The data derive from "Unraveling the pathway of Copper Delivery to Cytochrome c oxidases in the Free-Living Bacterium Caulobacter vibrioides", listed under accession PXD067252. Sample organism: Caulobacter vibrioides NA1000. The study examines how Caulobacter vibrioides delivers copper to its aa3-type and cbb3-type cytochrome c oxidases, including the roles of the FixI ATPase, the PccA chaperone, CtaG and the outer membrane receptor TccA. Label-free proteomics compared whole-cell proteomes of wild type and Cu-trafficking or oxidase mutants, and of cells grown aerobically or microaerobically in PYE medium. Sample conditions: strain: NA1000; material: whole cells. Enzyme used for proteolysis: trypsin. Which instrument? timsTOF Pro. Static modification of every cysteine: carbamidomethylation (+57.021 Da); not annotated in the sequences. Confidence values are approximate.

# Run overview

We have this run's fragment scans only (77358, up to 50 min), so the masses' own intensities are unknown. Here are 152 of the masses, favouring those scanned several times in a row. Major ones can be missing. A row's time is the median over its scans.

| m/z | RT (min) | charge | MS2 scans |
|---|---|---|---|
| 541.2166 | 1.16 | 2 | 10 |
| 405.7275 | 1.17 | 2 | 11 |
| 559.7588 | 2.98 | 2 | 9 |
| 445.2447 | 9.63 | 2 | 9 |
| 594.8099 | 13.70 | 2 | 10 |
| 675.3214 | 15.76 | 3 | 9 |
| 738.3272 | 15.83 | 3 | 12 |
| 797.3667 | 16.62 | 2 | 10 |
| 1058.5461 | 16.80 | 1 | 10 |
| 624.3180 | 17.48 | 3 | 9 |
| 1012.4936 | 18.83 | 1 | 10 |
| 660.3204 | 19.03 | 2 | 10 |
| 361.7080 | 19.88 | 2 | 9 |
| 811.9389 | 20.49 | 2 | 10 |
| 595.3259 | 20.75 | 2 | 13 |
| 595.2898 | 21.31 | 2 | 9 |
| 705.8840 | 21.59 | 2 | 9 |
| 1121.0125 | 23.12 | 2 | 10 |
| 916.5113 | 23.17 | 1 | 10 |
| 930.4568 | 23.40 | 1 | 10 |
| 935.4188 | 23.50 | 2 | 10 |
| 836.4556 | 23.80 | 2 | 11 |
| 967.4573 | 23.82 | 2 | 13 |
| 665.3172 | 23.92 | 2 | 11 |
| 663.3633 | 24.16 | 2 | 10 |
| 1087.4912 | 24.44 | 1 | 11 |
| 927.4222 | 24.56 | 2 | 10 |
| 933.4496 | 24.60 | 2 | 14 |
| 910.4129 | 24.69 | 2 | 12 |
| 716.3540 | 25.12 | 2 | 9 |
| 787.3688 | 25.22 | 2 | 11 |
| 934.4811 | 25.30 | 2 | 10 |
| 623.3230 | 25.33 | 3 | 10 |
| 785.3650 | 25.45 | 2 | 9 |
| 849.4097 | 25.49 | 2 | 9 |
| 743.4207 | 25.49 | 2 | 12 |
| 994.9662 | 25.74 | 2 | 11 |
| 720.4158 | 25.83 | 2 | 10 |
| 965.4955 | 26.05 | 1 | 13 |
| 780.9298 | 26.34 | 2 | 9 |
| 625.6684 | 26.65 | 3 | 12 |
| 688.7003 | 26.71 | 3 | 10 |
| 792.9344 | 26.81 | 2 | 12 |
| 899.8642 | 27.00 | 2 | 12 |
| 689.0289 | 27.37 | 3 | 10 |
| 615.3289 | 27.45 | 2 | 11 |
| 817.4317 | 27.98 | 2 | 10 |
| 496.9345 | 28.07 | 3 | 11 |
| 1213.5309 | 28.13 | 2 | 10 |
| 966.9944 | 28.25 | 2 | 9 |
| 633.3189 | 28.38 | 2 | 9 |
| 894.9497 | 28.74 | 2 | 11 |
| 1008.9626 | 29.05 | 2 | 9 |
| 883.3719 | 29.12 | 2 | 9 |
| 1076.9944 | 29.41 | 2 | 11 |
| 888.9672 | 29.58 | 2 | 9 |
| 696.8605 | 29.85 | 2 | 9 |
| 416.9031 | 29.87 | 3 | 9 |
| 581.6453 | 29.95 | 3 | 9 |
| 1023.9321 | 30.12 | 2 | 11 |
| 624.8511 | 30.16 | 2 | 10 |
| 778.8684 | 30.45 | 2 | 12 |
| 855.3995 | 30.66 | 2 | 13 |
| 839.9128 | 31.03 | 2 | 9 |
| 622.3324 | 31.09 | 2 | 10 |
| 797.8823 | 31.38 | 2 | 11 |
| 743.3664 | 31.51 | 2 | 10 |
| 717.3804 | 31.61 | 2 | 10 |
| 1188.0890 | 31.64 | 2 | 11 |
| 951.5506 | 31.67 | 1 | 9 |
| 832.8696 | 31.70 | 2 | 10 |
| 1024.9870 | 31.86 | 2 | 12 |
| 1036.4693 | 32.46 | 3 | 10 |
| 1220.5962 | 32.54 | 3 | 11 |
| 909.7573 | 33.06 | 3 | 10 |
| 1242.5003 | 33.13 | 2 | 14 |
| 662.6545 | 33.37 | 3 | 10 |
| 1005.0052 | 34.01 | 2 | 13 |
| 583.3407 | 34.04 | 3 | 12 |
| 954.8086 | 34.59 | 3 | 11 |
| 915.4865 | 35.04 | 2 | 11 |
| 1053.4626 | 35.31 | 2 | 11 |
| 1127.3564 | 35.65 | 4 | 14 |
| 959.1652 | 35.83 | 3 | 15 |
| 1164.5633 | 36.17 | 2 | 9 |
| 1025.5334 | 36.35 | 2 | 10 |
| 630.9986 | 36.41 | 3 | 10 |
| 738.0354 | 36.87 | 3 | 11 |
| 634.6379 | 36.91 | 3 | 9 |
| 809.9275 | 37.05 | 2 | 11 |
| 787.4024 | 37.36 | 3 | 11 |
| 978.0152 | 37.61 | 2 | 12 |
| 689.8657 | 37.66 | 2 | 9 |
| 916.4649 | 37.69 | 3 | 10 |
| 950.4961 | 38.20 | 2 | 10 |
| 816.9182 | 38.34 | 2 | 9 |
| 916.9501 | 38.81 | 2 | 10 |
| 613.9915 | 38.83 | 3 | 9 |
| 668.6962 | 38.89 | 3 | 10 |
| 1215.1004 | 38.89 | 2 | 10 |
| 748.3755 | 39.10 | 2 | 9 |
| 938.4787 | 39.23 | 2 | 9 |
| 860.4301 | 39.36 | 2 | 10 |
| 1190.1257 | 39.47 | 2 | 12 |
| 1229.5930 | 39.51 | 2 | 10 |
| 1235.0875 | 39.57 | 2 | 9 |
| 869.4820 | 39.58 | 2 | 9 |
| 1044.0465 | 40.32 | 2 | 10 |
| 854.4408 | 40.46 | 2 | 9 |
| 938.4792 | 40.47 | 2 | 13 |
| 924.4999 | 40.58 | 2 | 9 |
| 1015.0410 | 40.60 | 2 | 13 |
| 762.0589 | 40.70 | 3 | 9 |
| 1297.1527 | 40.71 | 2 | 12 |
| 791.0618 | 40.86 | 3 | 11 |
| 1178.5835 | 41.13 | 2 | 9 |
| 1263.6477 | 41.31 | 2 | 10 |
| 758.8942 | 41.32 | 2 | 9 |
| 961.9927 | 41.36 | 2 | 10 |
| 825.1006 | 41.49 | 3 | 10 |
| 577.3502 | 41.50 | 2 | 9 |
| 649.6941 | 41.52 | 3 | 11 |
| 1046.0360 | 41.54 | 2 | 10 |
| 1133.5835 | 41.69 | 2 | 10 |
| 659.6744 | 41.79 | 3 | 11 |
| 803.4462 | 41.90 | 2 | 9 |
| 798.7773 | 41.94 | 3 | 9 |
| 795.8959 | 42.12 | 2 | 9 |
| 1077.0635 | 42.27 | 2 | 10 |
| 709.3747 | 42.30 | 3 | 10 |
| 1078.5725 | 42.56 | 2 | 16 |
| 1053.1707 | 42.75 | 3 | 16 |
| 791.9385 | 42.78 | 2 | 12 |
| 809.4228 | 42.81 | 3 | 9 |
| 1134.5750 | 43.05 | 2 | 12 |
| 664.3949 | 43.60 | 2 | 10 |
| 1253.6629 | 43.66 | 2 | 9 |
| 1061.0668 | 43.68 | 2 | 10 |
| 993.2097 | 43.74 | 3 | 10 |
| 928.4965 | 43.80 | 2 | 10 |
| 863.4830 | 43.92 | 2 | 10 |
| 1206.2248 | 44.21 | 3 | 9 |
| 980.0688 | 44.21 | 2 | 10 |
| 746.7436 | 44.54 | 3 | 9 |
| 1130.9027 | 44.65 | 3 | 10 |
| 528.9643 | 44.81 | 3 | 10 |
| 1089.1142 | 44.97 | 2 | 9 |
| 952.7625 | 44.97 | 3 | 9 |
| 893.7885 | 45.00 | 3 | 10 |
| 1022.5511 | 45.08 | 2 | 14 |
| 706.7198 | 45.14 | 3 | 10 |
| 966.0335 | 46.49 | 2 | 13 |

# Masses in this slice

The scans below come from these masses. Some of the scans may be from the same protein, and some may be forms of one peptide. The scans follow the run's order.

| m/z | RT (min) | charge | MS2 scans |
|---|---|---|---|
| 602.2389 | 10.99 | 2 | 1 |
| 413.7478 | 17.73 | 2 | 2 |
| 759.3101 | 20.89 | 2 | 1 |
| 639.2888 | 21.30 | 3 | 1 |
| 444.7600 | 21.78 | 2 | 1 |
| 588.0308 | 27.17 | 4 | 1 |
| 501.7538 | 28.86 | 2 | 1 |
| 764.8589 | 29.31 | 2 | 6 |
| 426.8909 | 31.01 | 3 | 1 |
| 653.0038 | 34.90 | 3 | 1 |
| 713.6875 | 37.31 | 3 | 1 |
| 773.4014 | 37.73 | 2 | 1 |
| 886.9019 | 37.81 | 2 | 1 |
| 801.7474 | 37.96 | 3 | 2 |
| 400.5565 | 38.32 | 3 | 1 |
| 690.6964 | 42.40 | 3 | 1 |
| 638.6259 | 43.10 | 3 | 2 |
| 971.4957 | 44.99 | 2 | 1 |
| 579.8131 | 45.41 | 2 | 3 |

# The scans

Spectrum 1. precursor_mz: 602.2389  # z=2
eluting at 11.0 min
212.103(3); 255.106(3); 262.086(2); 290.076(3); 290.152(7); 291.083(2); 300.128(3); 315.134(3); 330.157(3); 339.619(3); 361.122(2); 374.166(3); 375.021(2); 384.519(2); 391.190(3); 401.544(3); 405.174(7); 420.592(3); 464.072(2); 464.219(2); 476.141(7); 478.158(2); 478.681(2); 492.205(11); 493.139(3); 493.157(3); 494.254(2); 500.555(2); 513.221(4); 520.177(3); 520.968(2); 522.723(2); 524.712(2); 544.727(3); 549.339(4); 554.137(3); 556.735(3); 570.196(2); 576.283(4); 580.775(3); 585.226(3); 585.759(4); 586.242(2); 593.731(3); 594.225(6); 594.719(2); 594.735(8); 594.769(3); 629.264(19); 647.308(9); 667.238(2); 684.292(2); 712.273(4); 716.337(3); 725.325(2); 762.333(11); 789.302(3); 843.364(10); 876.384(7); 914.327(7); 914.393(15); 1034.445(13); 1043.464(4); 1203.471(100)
Best match: CEADVHSDDR
How sure: very strong
From: RNA polymerase sigma-54 factor (rpoN, Q03408)
Marked peaks: 290.152 y2 | 405.174 y3 | 492.205 y4 | 629.264 y5 | 315.134 y5 2+ | 843.364 y7 | 914.393 y8 | 290.076 b2 | 361.122 b3 | 476.141 b4 | 712.273 b6 | 914.327 b8 | 513.221 y9-H2O 2+ | 262.086 a2 | 593.731 parent-NH3 2+ | 1203.471 parent

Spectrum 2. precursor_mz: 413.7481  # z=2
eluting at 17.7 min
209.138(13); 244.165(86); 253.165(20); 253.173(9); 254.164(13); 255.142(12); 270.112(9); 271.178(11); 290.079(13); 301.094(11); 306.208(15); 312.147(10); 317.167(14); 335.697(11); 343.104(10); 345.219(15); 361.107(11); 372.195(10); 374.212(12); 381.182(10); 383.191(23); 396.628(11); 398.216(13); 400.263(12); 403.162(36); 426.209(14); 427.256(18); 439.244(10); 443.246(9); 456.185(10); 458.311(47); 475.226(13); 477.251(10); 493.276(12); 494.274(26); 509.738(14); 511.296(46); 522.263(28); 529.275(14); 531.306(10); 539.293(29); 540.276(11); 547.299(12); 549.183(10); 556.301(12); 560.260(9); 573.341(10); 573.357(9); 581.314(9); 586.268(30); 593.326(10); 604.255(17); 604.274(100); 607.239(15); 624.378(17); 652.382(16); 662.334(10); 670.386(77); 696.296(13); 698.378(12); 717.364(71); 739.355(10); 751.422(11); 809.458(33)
Best match: RPDGLIR
How sure: very strong
From: Outer membrane lipoprotein Blc (CCNA_03592, A0A0H3CCL7)
Marked peaks: 458.311 y4 | 573.341 y5 | 670.386 y6 | 335.697 y6 2+ | 254.164 b2 | 426.209 b4 | 539.293 b5 | 652.382 b6 | 271.178 y2-NH3 | 556.301 y5-NH3 | 522.263 b5-NH3 | 398.216 a4 | 511.296 a5 | 383.191 internal PDGL

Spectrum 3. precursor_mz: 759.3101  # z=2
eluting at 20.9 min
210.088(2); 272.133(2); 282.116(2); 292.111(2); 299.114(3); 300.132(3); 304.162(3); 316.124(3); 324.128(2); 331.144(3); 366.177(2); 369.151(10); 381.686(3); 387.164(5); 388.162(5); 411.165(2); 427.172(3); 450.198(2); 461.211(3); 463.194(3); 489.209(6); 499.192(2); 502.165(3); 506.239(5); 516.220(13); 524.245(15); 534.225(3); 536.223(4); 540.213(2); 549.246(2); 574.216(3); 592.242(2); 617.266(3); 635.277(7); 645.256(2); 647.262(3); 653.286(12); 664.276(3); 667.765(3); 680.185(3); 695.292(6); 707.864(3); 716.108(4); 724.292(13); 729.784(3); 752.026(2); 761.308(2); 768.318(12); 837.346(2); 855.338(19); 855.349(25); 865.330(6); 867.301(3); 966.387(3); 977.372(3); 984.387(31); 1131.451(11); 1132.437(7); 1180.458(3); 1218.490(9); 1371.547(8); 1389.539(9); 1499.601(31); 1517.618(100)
Best match: AGGGGSFESDEGYER
How sure: very strong
From: RNA polymerase sigma-54 factor (rpoN, Q03408)
Marked peaks: 304.162 y2 | 524.245 y4 | 653.286 y5 | 768.318 y6 | 855.349 y7 | 984.387 y8 | 1131.451 y9 | 1218.490 y10 | 1389.539 y13 | 695.292 y13 2+ | 300.132 b5 | 387.164 b6 | 534.225 b7 | 865.330 b10 | 450.198 y3-NH3 | 506.239 y4-H2O | 635.277 y5-H2O | 837.346 y7-H2O | 966.387 y8-H2O | 1371.547 y13-H2O | 282.116 b5-H2O | 369.151 b6-H2O | 516.220 b7-H2O | 645.256 b8-H2O | 272.133 a5 | 1517.618 parent

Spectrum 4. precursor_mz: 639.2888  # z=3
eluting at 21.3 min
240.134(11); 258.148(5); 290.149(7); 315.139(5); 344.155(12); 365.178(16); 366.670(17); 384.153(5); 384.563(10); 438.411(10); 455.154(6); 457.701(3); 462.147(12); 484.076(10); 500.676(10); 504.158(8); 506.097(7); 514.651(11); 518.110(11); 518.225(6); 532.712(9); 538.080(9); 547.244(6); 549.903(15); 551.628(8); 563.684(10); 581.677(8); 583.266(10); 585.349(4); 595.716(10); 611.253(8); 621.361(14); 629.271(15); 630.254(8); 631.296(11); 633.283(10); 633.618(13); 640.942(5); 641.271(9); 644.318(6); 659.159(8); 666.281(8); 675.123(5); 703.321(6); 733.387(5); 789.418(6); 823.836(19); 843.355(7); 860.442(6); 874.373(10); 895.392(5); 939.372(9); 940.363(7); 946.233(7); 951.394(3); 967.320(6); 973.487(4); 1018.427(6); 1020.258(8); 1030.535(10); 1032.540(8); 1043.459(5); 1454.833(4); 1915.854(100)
Relative to scan 1, the neutral mass is about 712.38 Da heavier. Recurring here: scan 1's y2, y5, y5 2+ and y7.
Best match: GLVDAEKCEADVHSDDR
How sure: strong
From: RNA polymerase sigma-54 factor (rpoN, Q03408)
Marked peaks: 290.149 y2 | 629.271 y5 | 315.139 y5 2+ | 843.355 y7 | 457.701 y8 2+ | 1043.459 y9 | 666.281 y11 2+ | 823.836 y14 2+ | 611.253 y5-H2O | 633.283 parent-H2O 3+ | 633.618 parent-NH3 3+ | 1915.854 parent

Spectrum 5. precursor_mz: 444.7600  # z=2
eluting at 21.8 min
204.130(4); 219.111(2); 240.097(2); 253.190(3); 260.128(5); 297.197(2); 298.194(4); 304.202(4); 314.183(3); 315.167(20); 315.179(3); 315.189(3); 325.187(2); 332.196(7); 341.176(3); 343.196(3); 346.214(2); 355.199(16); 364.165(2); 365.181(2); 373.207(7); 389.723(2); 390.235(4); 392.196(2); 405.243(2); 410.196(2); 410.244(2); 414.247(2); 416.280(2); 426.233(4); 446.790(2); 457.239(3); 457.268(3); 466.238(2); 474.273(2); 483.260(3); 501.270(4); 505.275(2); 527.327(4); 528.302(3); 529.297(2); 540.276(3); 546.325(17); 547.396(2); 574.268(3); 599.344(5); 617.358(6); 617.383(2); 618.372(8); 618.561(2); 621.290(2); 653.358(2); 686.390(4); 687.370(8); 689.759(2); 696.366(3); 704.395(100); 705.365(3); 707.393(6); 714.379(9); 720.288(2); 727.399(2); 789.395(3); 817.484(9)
Best match: ALSATLQGK
How sure: very strong
From: TonB-dependent receptor (CCNA_03023, A0A0H3CAJ6)
Marked peaks: 204.130 y2 | 332.196 y3 | 546.325 y5 | 617.358 y6 | 704.395 y7 | 817.484 y8 | 343.196 b4 | 314.183 y3-H2O | 315.167 y3-NH3 | 529.297 y5-NH3 | 599.344 y6-H2O | 686.390 y7-H2O | 687.370 y7-NH3 | 325.187 b4-H2O | 426.233 b5-H2O | 373.207 internal LSAT

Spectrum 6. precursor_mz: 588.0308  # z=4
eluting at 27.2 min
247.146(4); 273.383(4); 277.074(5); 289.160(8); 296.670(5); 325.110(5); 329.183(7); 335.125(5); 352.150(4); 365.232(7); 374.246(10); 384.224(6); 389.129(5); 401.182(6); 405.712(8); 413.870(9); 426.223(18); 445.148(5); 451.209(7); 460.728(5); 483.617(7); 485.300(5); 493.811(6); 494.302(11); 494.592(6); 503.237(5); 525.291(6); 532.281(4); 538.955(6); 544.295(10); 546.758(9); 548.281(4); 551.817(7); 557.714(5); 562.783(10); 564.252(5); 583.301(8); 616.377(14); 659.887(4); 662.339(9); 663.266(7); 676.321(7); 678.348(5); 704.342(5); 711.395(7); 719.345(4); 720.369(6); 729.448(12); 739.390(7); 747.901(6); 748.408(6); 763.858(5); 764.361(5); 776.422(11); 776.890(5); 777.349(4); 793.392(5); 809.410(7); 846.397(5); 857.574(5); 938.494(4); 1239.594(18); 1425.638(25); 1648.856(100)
Best match: FEKPASYTGEDSVEFHVHGGR
How sure: strong
From: tRNA modification GTPase MnmE (mnmE, B8GW34)
Marked peaks: 289.160 y3 | 426.223 y4 | 525.291 y5 | 662.339 y6 | 809.410 y7 | 562.783 y10 2+ | 1239.594 y11 | 413.870 y11 3+ | 1425.638 y13 | 763.858 y14 2+ | 460.728 y8-H2O 2+ | 546.758 b10-H2O 2+ | 352.150 internal SYT | 384.224 internal KPAS | 389.129 internal GEDS | 764.361 y14 2+ iso1

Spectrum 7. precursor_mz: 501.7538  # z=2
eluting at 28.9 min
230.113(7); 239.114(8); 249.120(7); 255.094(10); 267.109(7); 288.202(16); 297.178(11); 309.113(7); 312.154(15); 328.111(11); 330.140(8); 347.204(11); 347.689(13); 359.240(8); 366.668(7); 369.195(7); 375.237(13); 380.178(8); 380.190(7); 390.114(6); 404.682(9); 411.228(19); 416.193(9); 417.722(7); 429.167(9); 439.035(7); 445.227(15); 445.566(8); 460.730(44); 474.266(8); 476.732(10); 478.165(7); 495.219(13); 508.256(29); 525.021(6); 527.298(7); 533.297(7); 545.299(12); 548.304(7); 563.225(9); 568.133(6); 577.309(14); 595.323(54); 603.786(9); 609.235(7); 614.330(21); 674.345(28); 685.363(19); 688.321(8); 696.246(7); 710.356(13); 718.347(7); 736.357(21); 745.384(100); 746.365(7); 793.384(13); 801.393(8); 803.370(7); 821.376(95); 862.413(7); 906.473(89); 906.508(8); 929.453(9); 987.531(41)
Best match: AWAEAADLR
How sure: very strong
From: tRNA modification GTPase MnmE (mnmE, B8GW34)
Marked peaks: 288.202 y2 | 474.266 y4 | 545.299 y5 | 674.345 y6 | 745.384 y7 | 527.298 y5-H2O

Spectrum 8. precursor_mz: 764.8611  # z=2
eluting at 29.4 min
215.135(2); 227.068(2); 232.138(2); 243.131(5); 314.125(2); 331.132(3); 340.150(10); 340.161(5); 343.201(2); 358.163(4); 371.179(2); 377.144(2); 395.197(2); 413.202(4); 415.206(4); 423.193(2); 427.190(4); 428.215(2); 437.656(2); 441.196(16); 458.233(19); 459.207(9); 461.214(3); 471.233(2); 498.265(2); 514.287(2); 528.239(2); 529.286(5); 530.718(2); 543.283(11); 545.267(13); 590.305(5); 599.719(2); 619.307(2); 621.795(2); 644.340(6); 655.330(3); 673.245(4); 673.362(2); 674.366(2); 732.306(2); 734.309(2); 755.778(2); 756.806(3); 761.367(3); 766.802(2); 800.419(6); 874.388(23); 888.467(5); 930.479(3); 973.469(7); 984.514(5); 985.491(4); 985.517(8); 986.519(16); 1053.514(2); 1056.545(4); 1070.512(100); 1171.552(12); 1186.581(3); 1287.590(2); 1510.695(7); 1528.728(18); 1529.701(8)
Best match: ELDTPVDDVSPGER
How sure: very strong
From: RNA polymerase sigma-54 factor (rpoN, Q03408)
Marked peaks: 458.233 y4 | 545.267 y5 | 644.340 y6 | 874.388 y8 | 973.469 y9 | 1070.512 y10 | 1171.552 y11 | 243.131 b2 | 358.163 b3 | 459.207 b4 | 655.330 b6 | 528.239 y5-NH3 | 371.179 y7-H2O 2+ | 340.150 b3-H2O | 441.196 b4-H2O | 215.135 a2 | 413.202 internal DTPV

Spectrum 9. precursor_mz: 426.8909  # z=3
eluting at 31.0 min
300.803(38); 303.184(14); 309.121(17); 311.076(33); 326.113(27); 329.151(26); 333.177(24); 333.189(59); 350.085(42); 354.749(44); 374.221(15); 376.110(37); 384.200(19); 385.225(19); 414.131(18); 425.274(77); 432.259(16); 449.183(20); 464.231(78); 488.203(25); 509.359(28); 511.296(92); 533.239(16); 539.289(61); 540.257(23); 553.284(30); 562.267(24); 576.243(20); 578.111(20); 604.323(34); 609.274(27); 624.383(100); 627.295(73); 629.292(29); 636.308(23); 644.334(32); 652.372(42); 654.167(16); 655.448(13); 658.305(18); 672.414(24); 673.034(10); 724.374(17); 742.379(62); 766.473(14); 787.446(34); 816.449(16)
Best match: DGRPLLYMSAR
How sure: very strong
From: tRNA (guanine-N(1)-)-methyltransferase (trmD, Q9ABM9)
Marked peaks: 333.189 y3 | 464.231 y4 | 627.295 y5 | 329.151 b3 | 539.289 b5 | 652.372 b6 | 609.274 y5-H2O | 511.296 a5 | 624.383 a6

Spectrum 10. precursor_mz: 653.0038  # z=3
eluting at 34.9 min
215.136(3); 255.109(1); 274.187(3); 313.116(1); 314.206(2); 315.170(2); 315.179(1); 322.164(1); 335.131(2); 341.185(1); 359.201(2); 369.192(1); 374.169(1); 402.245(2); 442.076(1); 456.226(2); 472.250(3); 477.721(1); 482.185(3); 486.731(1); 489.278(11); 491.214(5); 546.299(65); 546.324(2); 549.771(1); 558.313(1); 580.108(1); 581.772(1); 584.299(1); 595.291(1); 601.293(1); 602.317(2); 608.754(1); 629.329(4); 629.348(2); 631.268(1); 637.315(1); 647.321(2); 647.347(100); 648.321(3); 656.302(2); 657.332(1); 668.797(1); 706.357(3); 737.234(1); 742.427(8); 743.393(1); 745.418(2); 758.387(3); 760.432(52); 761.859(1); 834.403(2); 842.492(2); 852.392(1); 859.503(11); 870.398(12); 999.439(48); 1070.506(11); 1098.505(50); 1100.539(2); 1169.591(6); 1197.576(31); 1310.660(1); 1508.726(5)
Best match: (pyro)-QADTTRVDEVVITGSQVR
How sure: very strong
From: TonB-dependent receptor (CCNA_03023, A0A0H3CAJ6)
Marked peaks: 274.187 y2 | 402.245 y3 | 489.278 y4 | 546.299 y5 | 647.347 y6 | 760.432 y7 | 859.503 y8 | 656.302 b6 | 870.398 b8 | 999.439 b9 | 1098.505 b10 | 1197.576 b11 | 1310.660 b12 | 706.357 b13 2+ | 472.250 y4-NH3 | 315.170 y6-H2O 2+ | 742.427 y7-H2O | 482.185 b5-H2O | 852.392 b8-H2O | 491.214 b9-H2O 2+ | 1070.506 a10 | 314.206 internal VIT | 359.201 internal TTR | 374.169 internal TGSQ

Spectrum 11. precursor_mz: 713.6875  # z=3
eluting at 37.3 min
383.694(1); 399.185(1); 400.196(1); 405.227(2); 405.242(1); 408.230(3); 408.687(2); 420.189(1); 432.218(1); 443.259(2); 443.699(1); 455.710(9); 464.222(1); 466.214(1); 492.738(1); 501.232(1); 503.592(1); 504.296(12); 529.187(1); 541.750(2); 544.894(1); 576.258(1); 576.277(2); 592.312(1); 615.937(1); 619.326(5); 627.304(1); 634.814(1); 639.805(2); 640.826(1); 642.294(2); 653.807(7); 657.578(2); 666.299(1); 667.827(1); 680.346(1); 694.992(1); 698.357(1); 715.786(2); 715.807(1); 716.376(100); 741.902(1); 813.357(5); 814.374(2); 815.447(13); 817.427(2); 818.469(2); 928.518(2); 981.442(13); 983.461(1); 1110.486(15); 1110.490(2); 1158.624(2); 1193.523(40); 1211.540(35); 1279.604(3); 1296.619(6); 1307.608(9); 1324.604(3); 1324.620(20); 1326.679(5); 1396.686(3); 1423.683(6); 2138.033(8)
Best match: PGAAYHSEPAETLVPDVMVR
How sure: very strong
From: RNA polymerase sigma-54 factor (rpoN, Q03408)
Marked peaks: 405.227 y3 | 504.296 y4 | 619.326 y5 | 716.376 y6 | 815.447 y7 | 408.230 y7 2+ | 928.518 y8 | 1158.624 y10 | 813.357 b8 | 455.710 b9 2+ | 981.442 b10 | 1110.486 b11 | 1211.540 b12 | 1324.620 b13 | 1423.683 b14 | 698.357 y6-H2O | 666.299 b7-H2O | 1193.523 b12-H2O | 653.807 b13-H2O 2+ | 1296.619 a13 | 399.185 internal PAET

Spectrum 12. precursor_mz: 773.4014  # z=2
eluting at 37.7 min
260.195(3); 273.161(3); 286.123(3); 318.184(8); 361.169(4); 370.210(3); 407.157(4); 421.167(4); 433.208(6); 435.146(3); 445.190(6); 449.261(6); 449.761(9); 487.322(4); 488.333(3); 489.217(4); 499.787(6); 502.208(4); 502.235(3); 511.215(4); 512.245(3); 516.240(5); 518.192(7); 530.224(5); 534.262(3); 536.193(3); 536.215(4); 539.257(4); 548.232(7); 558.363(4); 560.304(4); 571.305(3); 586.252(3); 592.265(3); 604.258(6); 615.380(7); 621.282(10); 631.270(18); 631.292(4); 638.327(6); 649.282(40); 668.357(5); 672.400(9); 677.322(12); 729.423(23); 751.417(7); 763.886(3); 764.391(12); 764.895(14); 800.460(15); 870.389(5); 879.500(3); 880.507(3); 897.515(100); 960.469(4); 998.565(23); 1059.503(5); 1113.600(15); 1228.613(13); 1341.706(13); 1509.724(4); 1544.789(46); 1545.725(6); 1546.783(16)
Best match: GFLDDTPAGGGAGAVLK
How sure: very strong
From: tRNA (guanine-N(1)-)-methyltransferase (trmD, Q9ABM9)
Marked peaks: 260.195 y2 | 487.322 y5 | 558.363 y6 | 615.380 y7 | 672.400 y8 | 729.423 y9 | 800.460 y10 | 897.515 y11 | 449.261 y11 2+ | 998.565 y12 | 499.787 y12 2+ | 1113.600 y13 | 1228.613 y14 | 1341.706 y15 | 318.184 b3 | 433.208 b4 | 548.232 b5 | 649.282 b6 | 530.224 b5-H2O | 631.270 b6-H2O | 764.391 parent-H2O 2+ | 764.895 parent-NH3 2+ | 445.190 internal LDDT

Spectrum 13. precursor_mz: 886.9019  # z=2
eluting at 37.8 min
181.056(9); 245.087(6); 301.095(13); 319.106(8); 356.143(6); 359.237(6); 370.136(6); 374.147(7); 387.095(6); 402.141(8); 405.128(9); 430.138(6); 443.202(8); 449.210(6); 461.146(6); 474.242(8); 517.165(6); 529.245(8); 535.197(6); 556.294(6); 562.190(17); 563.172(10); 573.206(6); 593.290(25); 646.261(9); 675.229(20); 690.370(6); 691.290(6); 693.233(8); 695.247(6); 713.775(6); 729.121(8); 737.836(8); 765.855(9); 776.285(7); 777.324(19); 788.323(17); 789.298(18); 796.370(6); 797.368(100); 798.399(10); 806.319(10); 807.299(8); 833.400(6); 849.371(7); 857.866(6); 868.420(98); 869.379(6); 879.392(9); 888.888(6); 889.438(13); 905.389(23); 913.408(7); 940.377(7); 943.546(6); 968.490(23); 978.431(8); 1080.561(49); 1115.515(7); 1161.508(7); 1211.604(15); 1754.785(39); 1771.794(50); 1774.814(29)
Best match: DQCGTMLVAGFETTSR
How sure: strong
From: Cytochrome P450 family protein (CCNA_03092, A0A0H3CCC4)
Marked peaks: 593.290 y5 | 797.368 y7 | 868.420 y8 | 1080.561 y10 | 1211.604 y11 | 461.146 b4 | 562.190 b5 | 693.233 b6 | 806.319 b7 | 905.389 b8 | 387.095 b3-NH3 | 675.229 b6-H2O | 789.298 b7-NH3 | 301.095 internal CGT-H2O | 319.106 internal CGT

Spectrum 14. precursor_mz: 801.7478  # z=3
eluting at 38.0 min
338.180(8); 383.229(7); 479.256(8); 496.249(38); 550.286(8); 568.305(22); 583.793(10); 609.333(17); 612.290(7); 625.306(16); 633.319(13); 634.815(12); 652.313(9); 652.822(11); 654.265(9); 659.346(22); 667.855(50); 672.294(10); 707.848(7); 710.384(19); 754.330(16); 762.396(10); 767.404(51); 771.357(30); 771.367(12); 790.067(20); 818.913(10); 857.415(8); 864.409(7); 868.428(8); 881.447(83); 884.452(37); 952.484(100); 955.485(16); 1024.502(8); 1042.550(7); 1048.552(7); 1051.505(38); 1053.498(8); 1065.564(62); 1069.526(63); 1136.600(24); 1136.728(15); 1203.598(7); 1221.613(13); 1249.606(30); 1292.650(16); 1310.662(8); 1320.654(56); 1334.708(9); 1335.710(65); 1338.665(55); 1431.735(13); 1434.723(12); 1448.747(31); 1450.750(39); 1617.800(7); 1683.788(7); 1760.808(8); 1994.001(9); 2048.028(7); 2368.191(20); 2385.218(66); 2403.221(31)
Best match: QGKEDNVLANPTALANGTLSAYR
How sure: very strong
From: TonB-dependent receptor (CCNA_03023, A0A0H3CAJ6)
Marked peaks: 338.180 y2 | 496.249 y4 | 609.333 y5 | 710.384 y6 | 767.404 y7 | 881.447 y8 | 952.484 y9 | 1065.564 y10 | 1136.600 y11 | 1334.708 y13 | 667.855 y13 2+ | 1448.747 y14 | 672.294 b6 | 771.367 b7 | 884.452 b8 | 955.485 b9 | 1069.526 b10 | 583.793 b11 2+ | 1338.665 b13 | 818.913 b16 2+ | 864.409 y8-NH3 | 1048.552 y10-NH3 | 659.346 y13-NH3 2+ | 1431.735 y14-NH3 | 754.330 b7-NH3 | 1051.505 b10-H2O | 1249.606 b12-H2O | 625.306 b12-H2O 2+ | 1320.654 b13-H2O | 1434.723 b14-NH3 | 2048.028 b21-H2O | 1310.662 a13 | 2403.221 parent | 383.229 internal PTAL | 568.305 internal PTALAN

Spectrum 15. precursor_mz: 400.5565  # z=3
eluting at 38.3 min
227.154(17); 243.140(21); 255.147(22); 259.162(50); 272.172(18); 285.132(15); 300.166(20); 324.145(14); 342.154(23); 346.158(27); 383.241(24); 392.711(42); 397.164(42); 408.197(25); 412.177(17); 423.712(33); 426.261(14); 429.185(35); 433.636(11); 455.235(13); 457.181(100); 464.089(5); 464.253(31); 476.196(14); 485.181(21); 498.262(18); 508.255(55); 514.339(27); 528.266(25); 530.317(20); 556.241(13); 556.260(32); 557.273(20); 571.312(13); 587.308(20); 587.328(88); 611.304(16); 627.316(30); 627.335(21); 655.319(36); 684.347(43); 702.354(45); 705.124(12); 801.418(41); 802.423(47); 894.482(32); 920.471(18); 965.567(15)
Best match: LWVVDGFHVK
How sure: very strong
From: tRNA modification GTPase MnmE (mnmE, B8GW34)
Marked peaks: 383.241 y3 | 530.317 y4 | 587.328 y5 | 702.354 y6 | 801.418 y7 | 300.166 b2 | 684.347 y6-H2O | 392.711 y7-NH3 2+ | 272.172 a2 | 342.154 internal GFH | 457.181 internal DGFH

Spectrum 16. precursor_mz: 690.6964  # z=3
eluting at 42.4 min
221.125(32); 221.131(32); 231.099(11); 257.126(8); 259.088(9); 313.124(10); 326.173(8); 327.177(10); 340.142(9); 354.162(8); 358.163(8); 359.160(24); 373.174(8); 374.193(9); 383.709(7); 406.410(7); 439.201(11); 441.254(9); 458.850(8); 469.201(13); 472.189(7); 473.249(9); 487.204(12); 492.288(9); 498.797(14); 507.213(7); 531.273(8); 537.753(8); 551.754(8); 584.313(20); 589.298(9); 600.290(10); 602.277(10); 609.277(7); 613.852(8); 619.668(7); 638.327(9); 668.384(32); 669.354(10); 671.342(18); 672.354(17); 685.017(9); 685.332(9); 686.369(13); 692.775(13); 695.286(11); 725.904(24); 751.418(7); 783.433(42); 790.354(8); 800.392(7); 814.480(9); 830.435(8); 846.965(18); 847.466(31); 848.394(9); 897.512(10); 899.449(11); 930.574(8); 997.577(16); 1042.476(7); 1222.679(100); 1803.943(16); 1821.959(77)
Best match: TFEELDIPEVLLSGDHKK
How sure: very strong
From: tRNA (guanine-N(1)-)-methyltransferase (trmD, Q9ABM9)
Marked peaks: 584.313 y5 | 671.342 y6 | 897.512 y8 | 498.797 y9 2+ | 1222.679 y11 | 668.384 y12 2+ | 725.904 y13 2+ | 846.965 y15 2+ | 1821.959 y16 | 507.213 b4 | 848.394 b7 | 327.177 y6-H2O 2+ | 383.709 y7-H2O 2+ | 1803.943 y16-H2O | 602.277 b5-H2O | 221.131 a2 | 685.017 parent-NH3 3+ | 326.173 internal DIP | 358.163 internal ELD | 373.174 internal LSGD | 487.204 internal EELD | 847.466 y15 2+ iso1

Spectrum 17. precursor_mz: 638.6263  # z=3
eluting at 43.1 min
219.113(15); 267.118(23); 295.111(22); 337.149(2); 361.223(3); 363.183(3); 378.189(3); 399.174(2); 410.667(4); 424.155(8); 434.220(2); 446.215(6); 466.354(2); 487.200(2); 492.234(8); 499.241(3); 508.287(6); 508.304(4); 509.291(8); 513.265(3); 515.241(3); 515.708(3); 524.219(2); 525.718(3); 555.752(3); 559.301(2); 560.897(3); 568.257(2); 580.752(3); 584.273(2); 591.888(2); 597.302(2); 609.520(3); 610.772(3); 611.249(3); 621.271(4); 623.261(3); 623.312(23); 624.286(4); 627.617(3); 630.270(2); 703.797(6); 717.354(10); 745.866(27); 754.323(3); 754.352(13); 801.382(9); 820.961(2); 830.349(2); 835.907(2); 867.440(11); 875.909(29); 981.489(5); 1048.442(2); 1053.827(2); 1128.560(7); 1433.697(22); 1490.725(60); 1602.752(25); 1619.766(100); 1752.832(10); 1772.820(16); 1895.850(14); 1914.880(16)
Best match: YMEGPAHFNLMDFVSR
How sure: very strong
From: Cytochrome P450 family protein (CCNA_03092, A0A0H3CCC4)
Marked peaks: 361.223 y3 | 508.287 y4 | 623.312 y5 | 754.352 y6 | 867.440 y7 | 434.220 y7 2+ | 981.489 y8 | 1128.560 y9 | 1433.697 y12 | 717.354 y12 2+ | 1490.725 y13 | 745.866 y13 2+ | 1619.766 y14 | 875.909 y15 2+ | 584.273 y15 3+ | 295.111 b2 | 424.155 b3 | 524.219 b9 2+ | 703.797 b12 2+ | 1602.752 y14-NH3 | 801.382 y14-H2O 2+ | 515.708 b9-NH3 2+ | 267.118 a2

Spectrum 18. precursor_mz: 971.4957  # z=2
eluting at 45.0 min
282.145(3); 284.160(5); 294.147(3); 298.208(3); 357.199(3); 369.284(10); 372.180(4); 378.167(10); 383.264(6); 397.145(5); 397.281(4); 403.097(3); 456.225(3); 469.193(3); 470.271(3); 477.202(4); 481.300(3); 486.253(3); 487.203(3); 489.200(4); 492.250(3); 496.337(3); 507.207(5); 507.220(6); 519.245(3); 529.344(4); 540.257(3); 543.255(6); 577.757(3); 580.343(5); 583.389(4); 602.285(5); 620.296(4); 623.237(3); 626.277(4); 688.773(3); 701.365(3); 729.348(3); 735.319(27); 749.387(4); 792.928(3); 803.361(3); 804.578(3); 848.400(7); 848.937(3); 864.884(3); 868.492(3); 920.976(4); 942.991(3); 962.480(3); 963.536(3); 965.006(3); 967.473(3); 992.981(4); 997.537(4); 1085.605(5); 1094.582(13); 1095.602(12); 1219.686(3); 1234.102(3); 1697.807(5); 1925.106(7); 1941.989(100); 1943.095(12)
Compared with scan 16, this peptide measures about 128.09 Da lighter. The peaks in common include that scan's b4 and b7. Moved by the same mass: that scan's y5 to 456.225 (y4 here), y6 to 543.255 (y5 here), y11 to 1094.582 (y10 here).
Best match: TFEELDIPEVLLSGDHK
How sure: very strong
From: tRNA (guanine-N(1)-)-methyltransferase (trmD, Q9ABM9)
Marked peaks: 456.225 y4 | 543.255 y5 | 868.492 y8 | 997.537 y9 | 1094.582 y10 | 920.976 y16 2+ | 378.167 b3 | 507.207 b4 | 620.296 b5 | 735.319 b6 | 848.400 b7 | 489.200 b4-H2O | 602.285 b5-H2O | 962.480 parent-H2O 2+ | 1941.989 parent | 372.180 internal EEL | 397.145 internal SGDH | 487.203 internal EELD | 519.245 internal FEEL

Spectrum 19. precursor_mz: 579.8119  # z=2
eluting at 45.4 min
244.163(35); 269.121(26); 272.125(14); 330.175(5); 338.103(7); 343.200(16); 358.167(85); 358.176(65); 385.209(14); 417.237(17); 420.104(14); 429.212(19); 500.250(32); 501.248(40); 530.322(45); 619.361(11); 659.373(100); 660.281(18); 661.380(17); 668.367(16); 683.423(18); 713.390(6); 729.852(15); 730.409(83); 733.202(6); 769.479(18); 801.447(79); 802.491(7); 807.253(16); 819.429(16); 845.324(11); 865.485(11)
Best match: (pyro)-QFVAAELIER
How sure: strong
From: TonB-dependent receptor (CCNA_03023, A0A0H3CAJ6)
Marked peaks: 659.373 y5 | 730.409 y6 | 801.447 y7 | 358.176 b3 | 429.212 b4 | 500.250 b5 | 272.125 internal AAE | 385.209 internal AAEL

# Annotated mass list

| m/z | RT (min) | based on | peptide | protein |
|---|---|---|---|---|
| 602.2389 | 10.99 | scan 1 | CEADVHSDDR | rpoN |
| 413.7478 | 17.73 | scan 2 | RPDGLIR | Outer membrane lipoprotein Blc (A0A0H3CCL7) |
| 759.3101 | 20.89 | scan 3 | AGGGGSFESDEGYER | rpoN |
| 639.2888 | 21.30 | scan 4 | GLVDAEKCEADVHSDDR | rpoN |
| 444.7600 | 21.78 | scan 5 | ALSATLQGK | TonB-dependent receptor (A0A0H3CAJ6) |
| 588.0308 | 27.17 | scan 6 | FEKPASYTGEDSVEFHVHGGR | mnmE |
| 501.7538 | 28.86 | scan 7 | AWAEAADLR | mnmE |
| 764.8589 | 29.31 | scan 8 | ELDTPVDDVSPGER | rpoN |
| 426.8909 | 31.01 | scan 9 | DGRPLLYMSAR | trmD |
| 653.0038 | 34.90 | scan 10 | (pyro)-QADTTRVDEVVITGSQVR | TonB-dependent receptor (A0A0H3CAJ6) |
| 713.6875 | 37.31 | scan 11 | PGAAYHSEPAETLVPDVMVR | rpoN |
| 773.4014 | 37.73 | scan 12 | GFLDDTPAGGGAGAVLK | trmD |
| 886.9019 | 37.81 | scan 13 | DQCGTMLVAGFETTSR | Cytochrome P450 family protein (A0A0H3CCC4) |
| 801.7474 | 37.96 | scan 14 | QGKEDNVLANPTALANGTLSAYR | TonB-dependent receptor (A0A0H3CAJ6) |
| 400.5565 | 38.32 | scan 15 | LWVVDGFHVK | mnmE |
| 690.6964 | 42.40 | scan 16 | TFEELDIPEVLLSGDHKK | trmD |
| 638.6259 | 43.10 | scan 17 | YMEGPAHFNLMDFVSR | Cytochrome P450 family protein (A0A0H3CCC4) |
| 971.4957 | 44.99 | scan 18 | TFEELDIPEVLLSGDHK | trmD |
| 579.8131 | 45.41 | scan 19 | (pyro)-QFVAAELIER | TonB-dependent receptor (A0A0H3CAJ6) |

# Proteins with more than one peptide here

- Scans 1, 3, 4, 8 and 11: 5 peptides of RNA polymerase sigma-54 factor (rpoN, Q03408). These scans cover residues 84-97, 117-131, 272-291 and 441-457 of its 497 residues.
- Scans 5, 10, 14 and 19: 4 peptides of TonB-dependent receptor (CCNA_03023, A0A0H3CAJ6). These scans cover residues 26-43, 137-146, 320-342 and 603-611 of its 721 residues.
- Scans 6, 7 and 15: 3 peptides of tRNA modification GTPase MnmE (mnmE, B8GW34). These scans cover residues 64-84 and 287-305 of its 446 residues.
- Scans 9, 12, 16 and 18: 4 peptides of tRNA (guanine-N(1)-)-methyltransferase (trmD, Q9ABM9). These scans cover residues 50-66, 80-90 and 186-203 of its 245 residues.
- Scans 13 and 17: 2 peptides of Cytochrome P450 family protein (CCNA_03092, A0A0H3CCC4). These scans cover residues 184-199 and 262-277 of its 458 residues.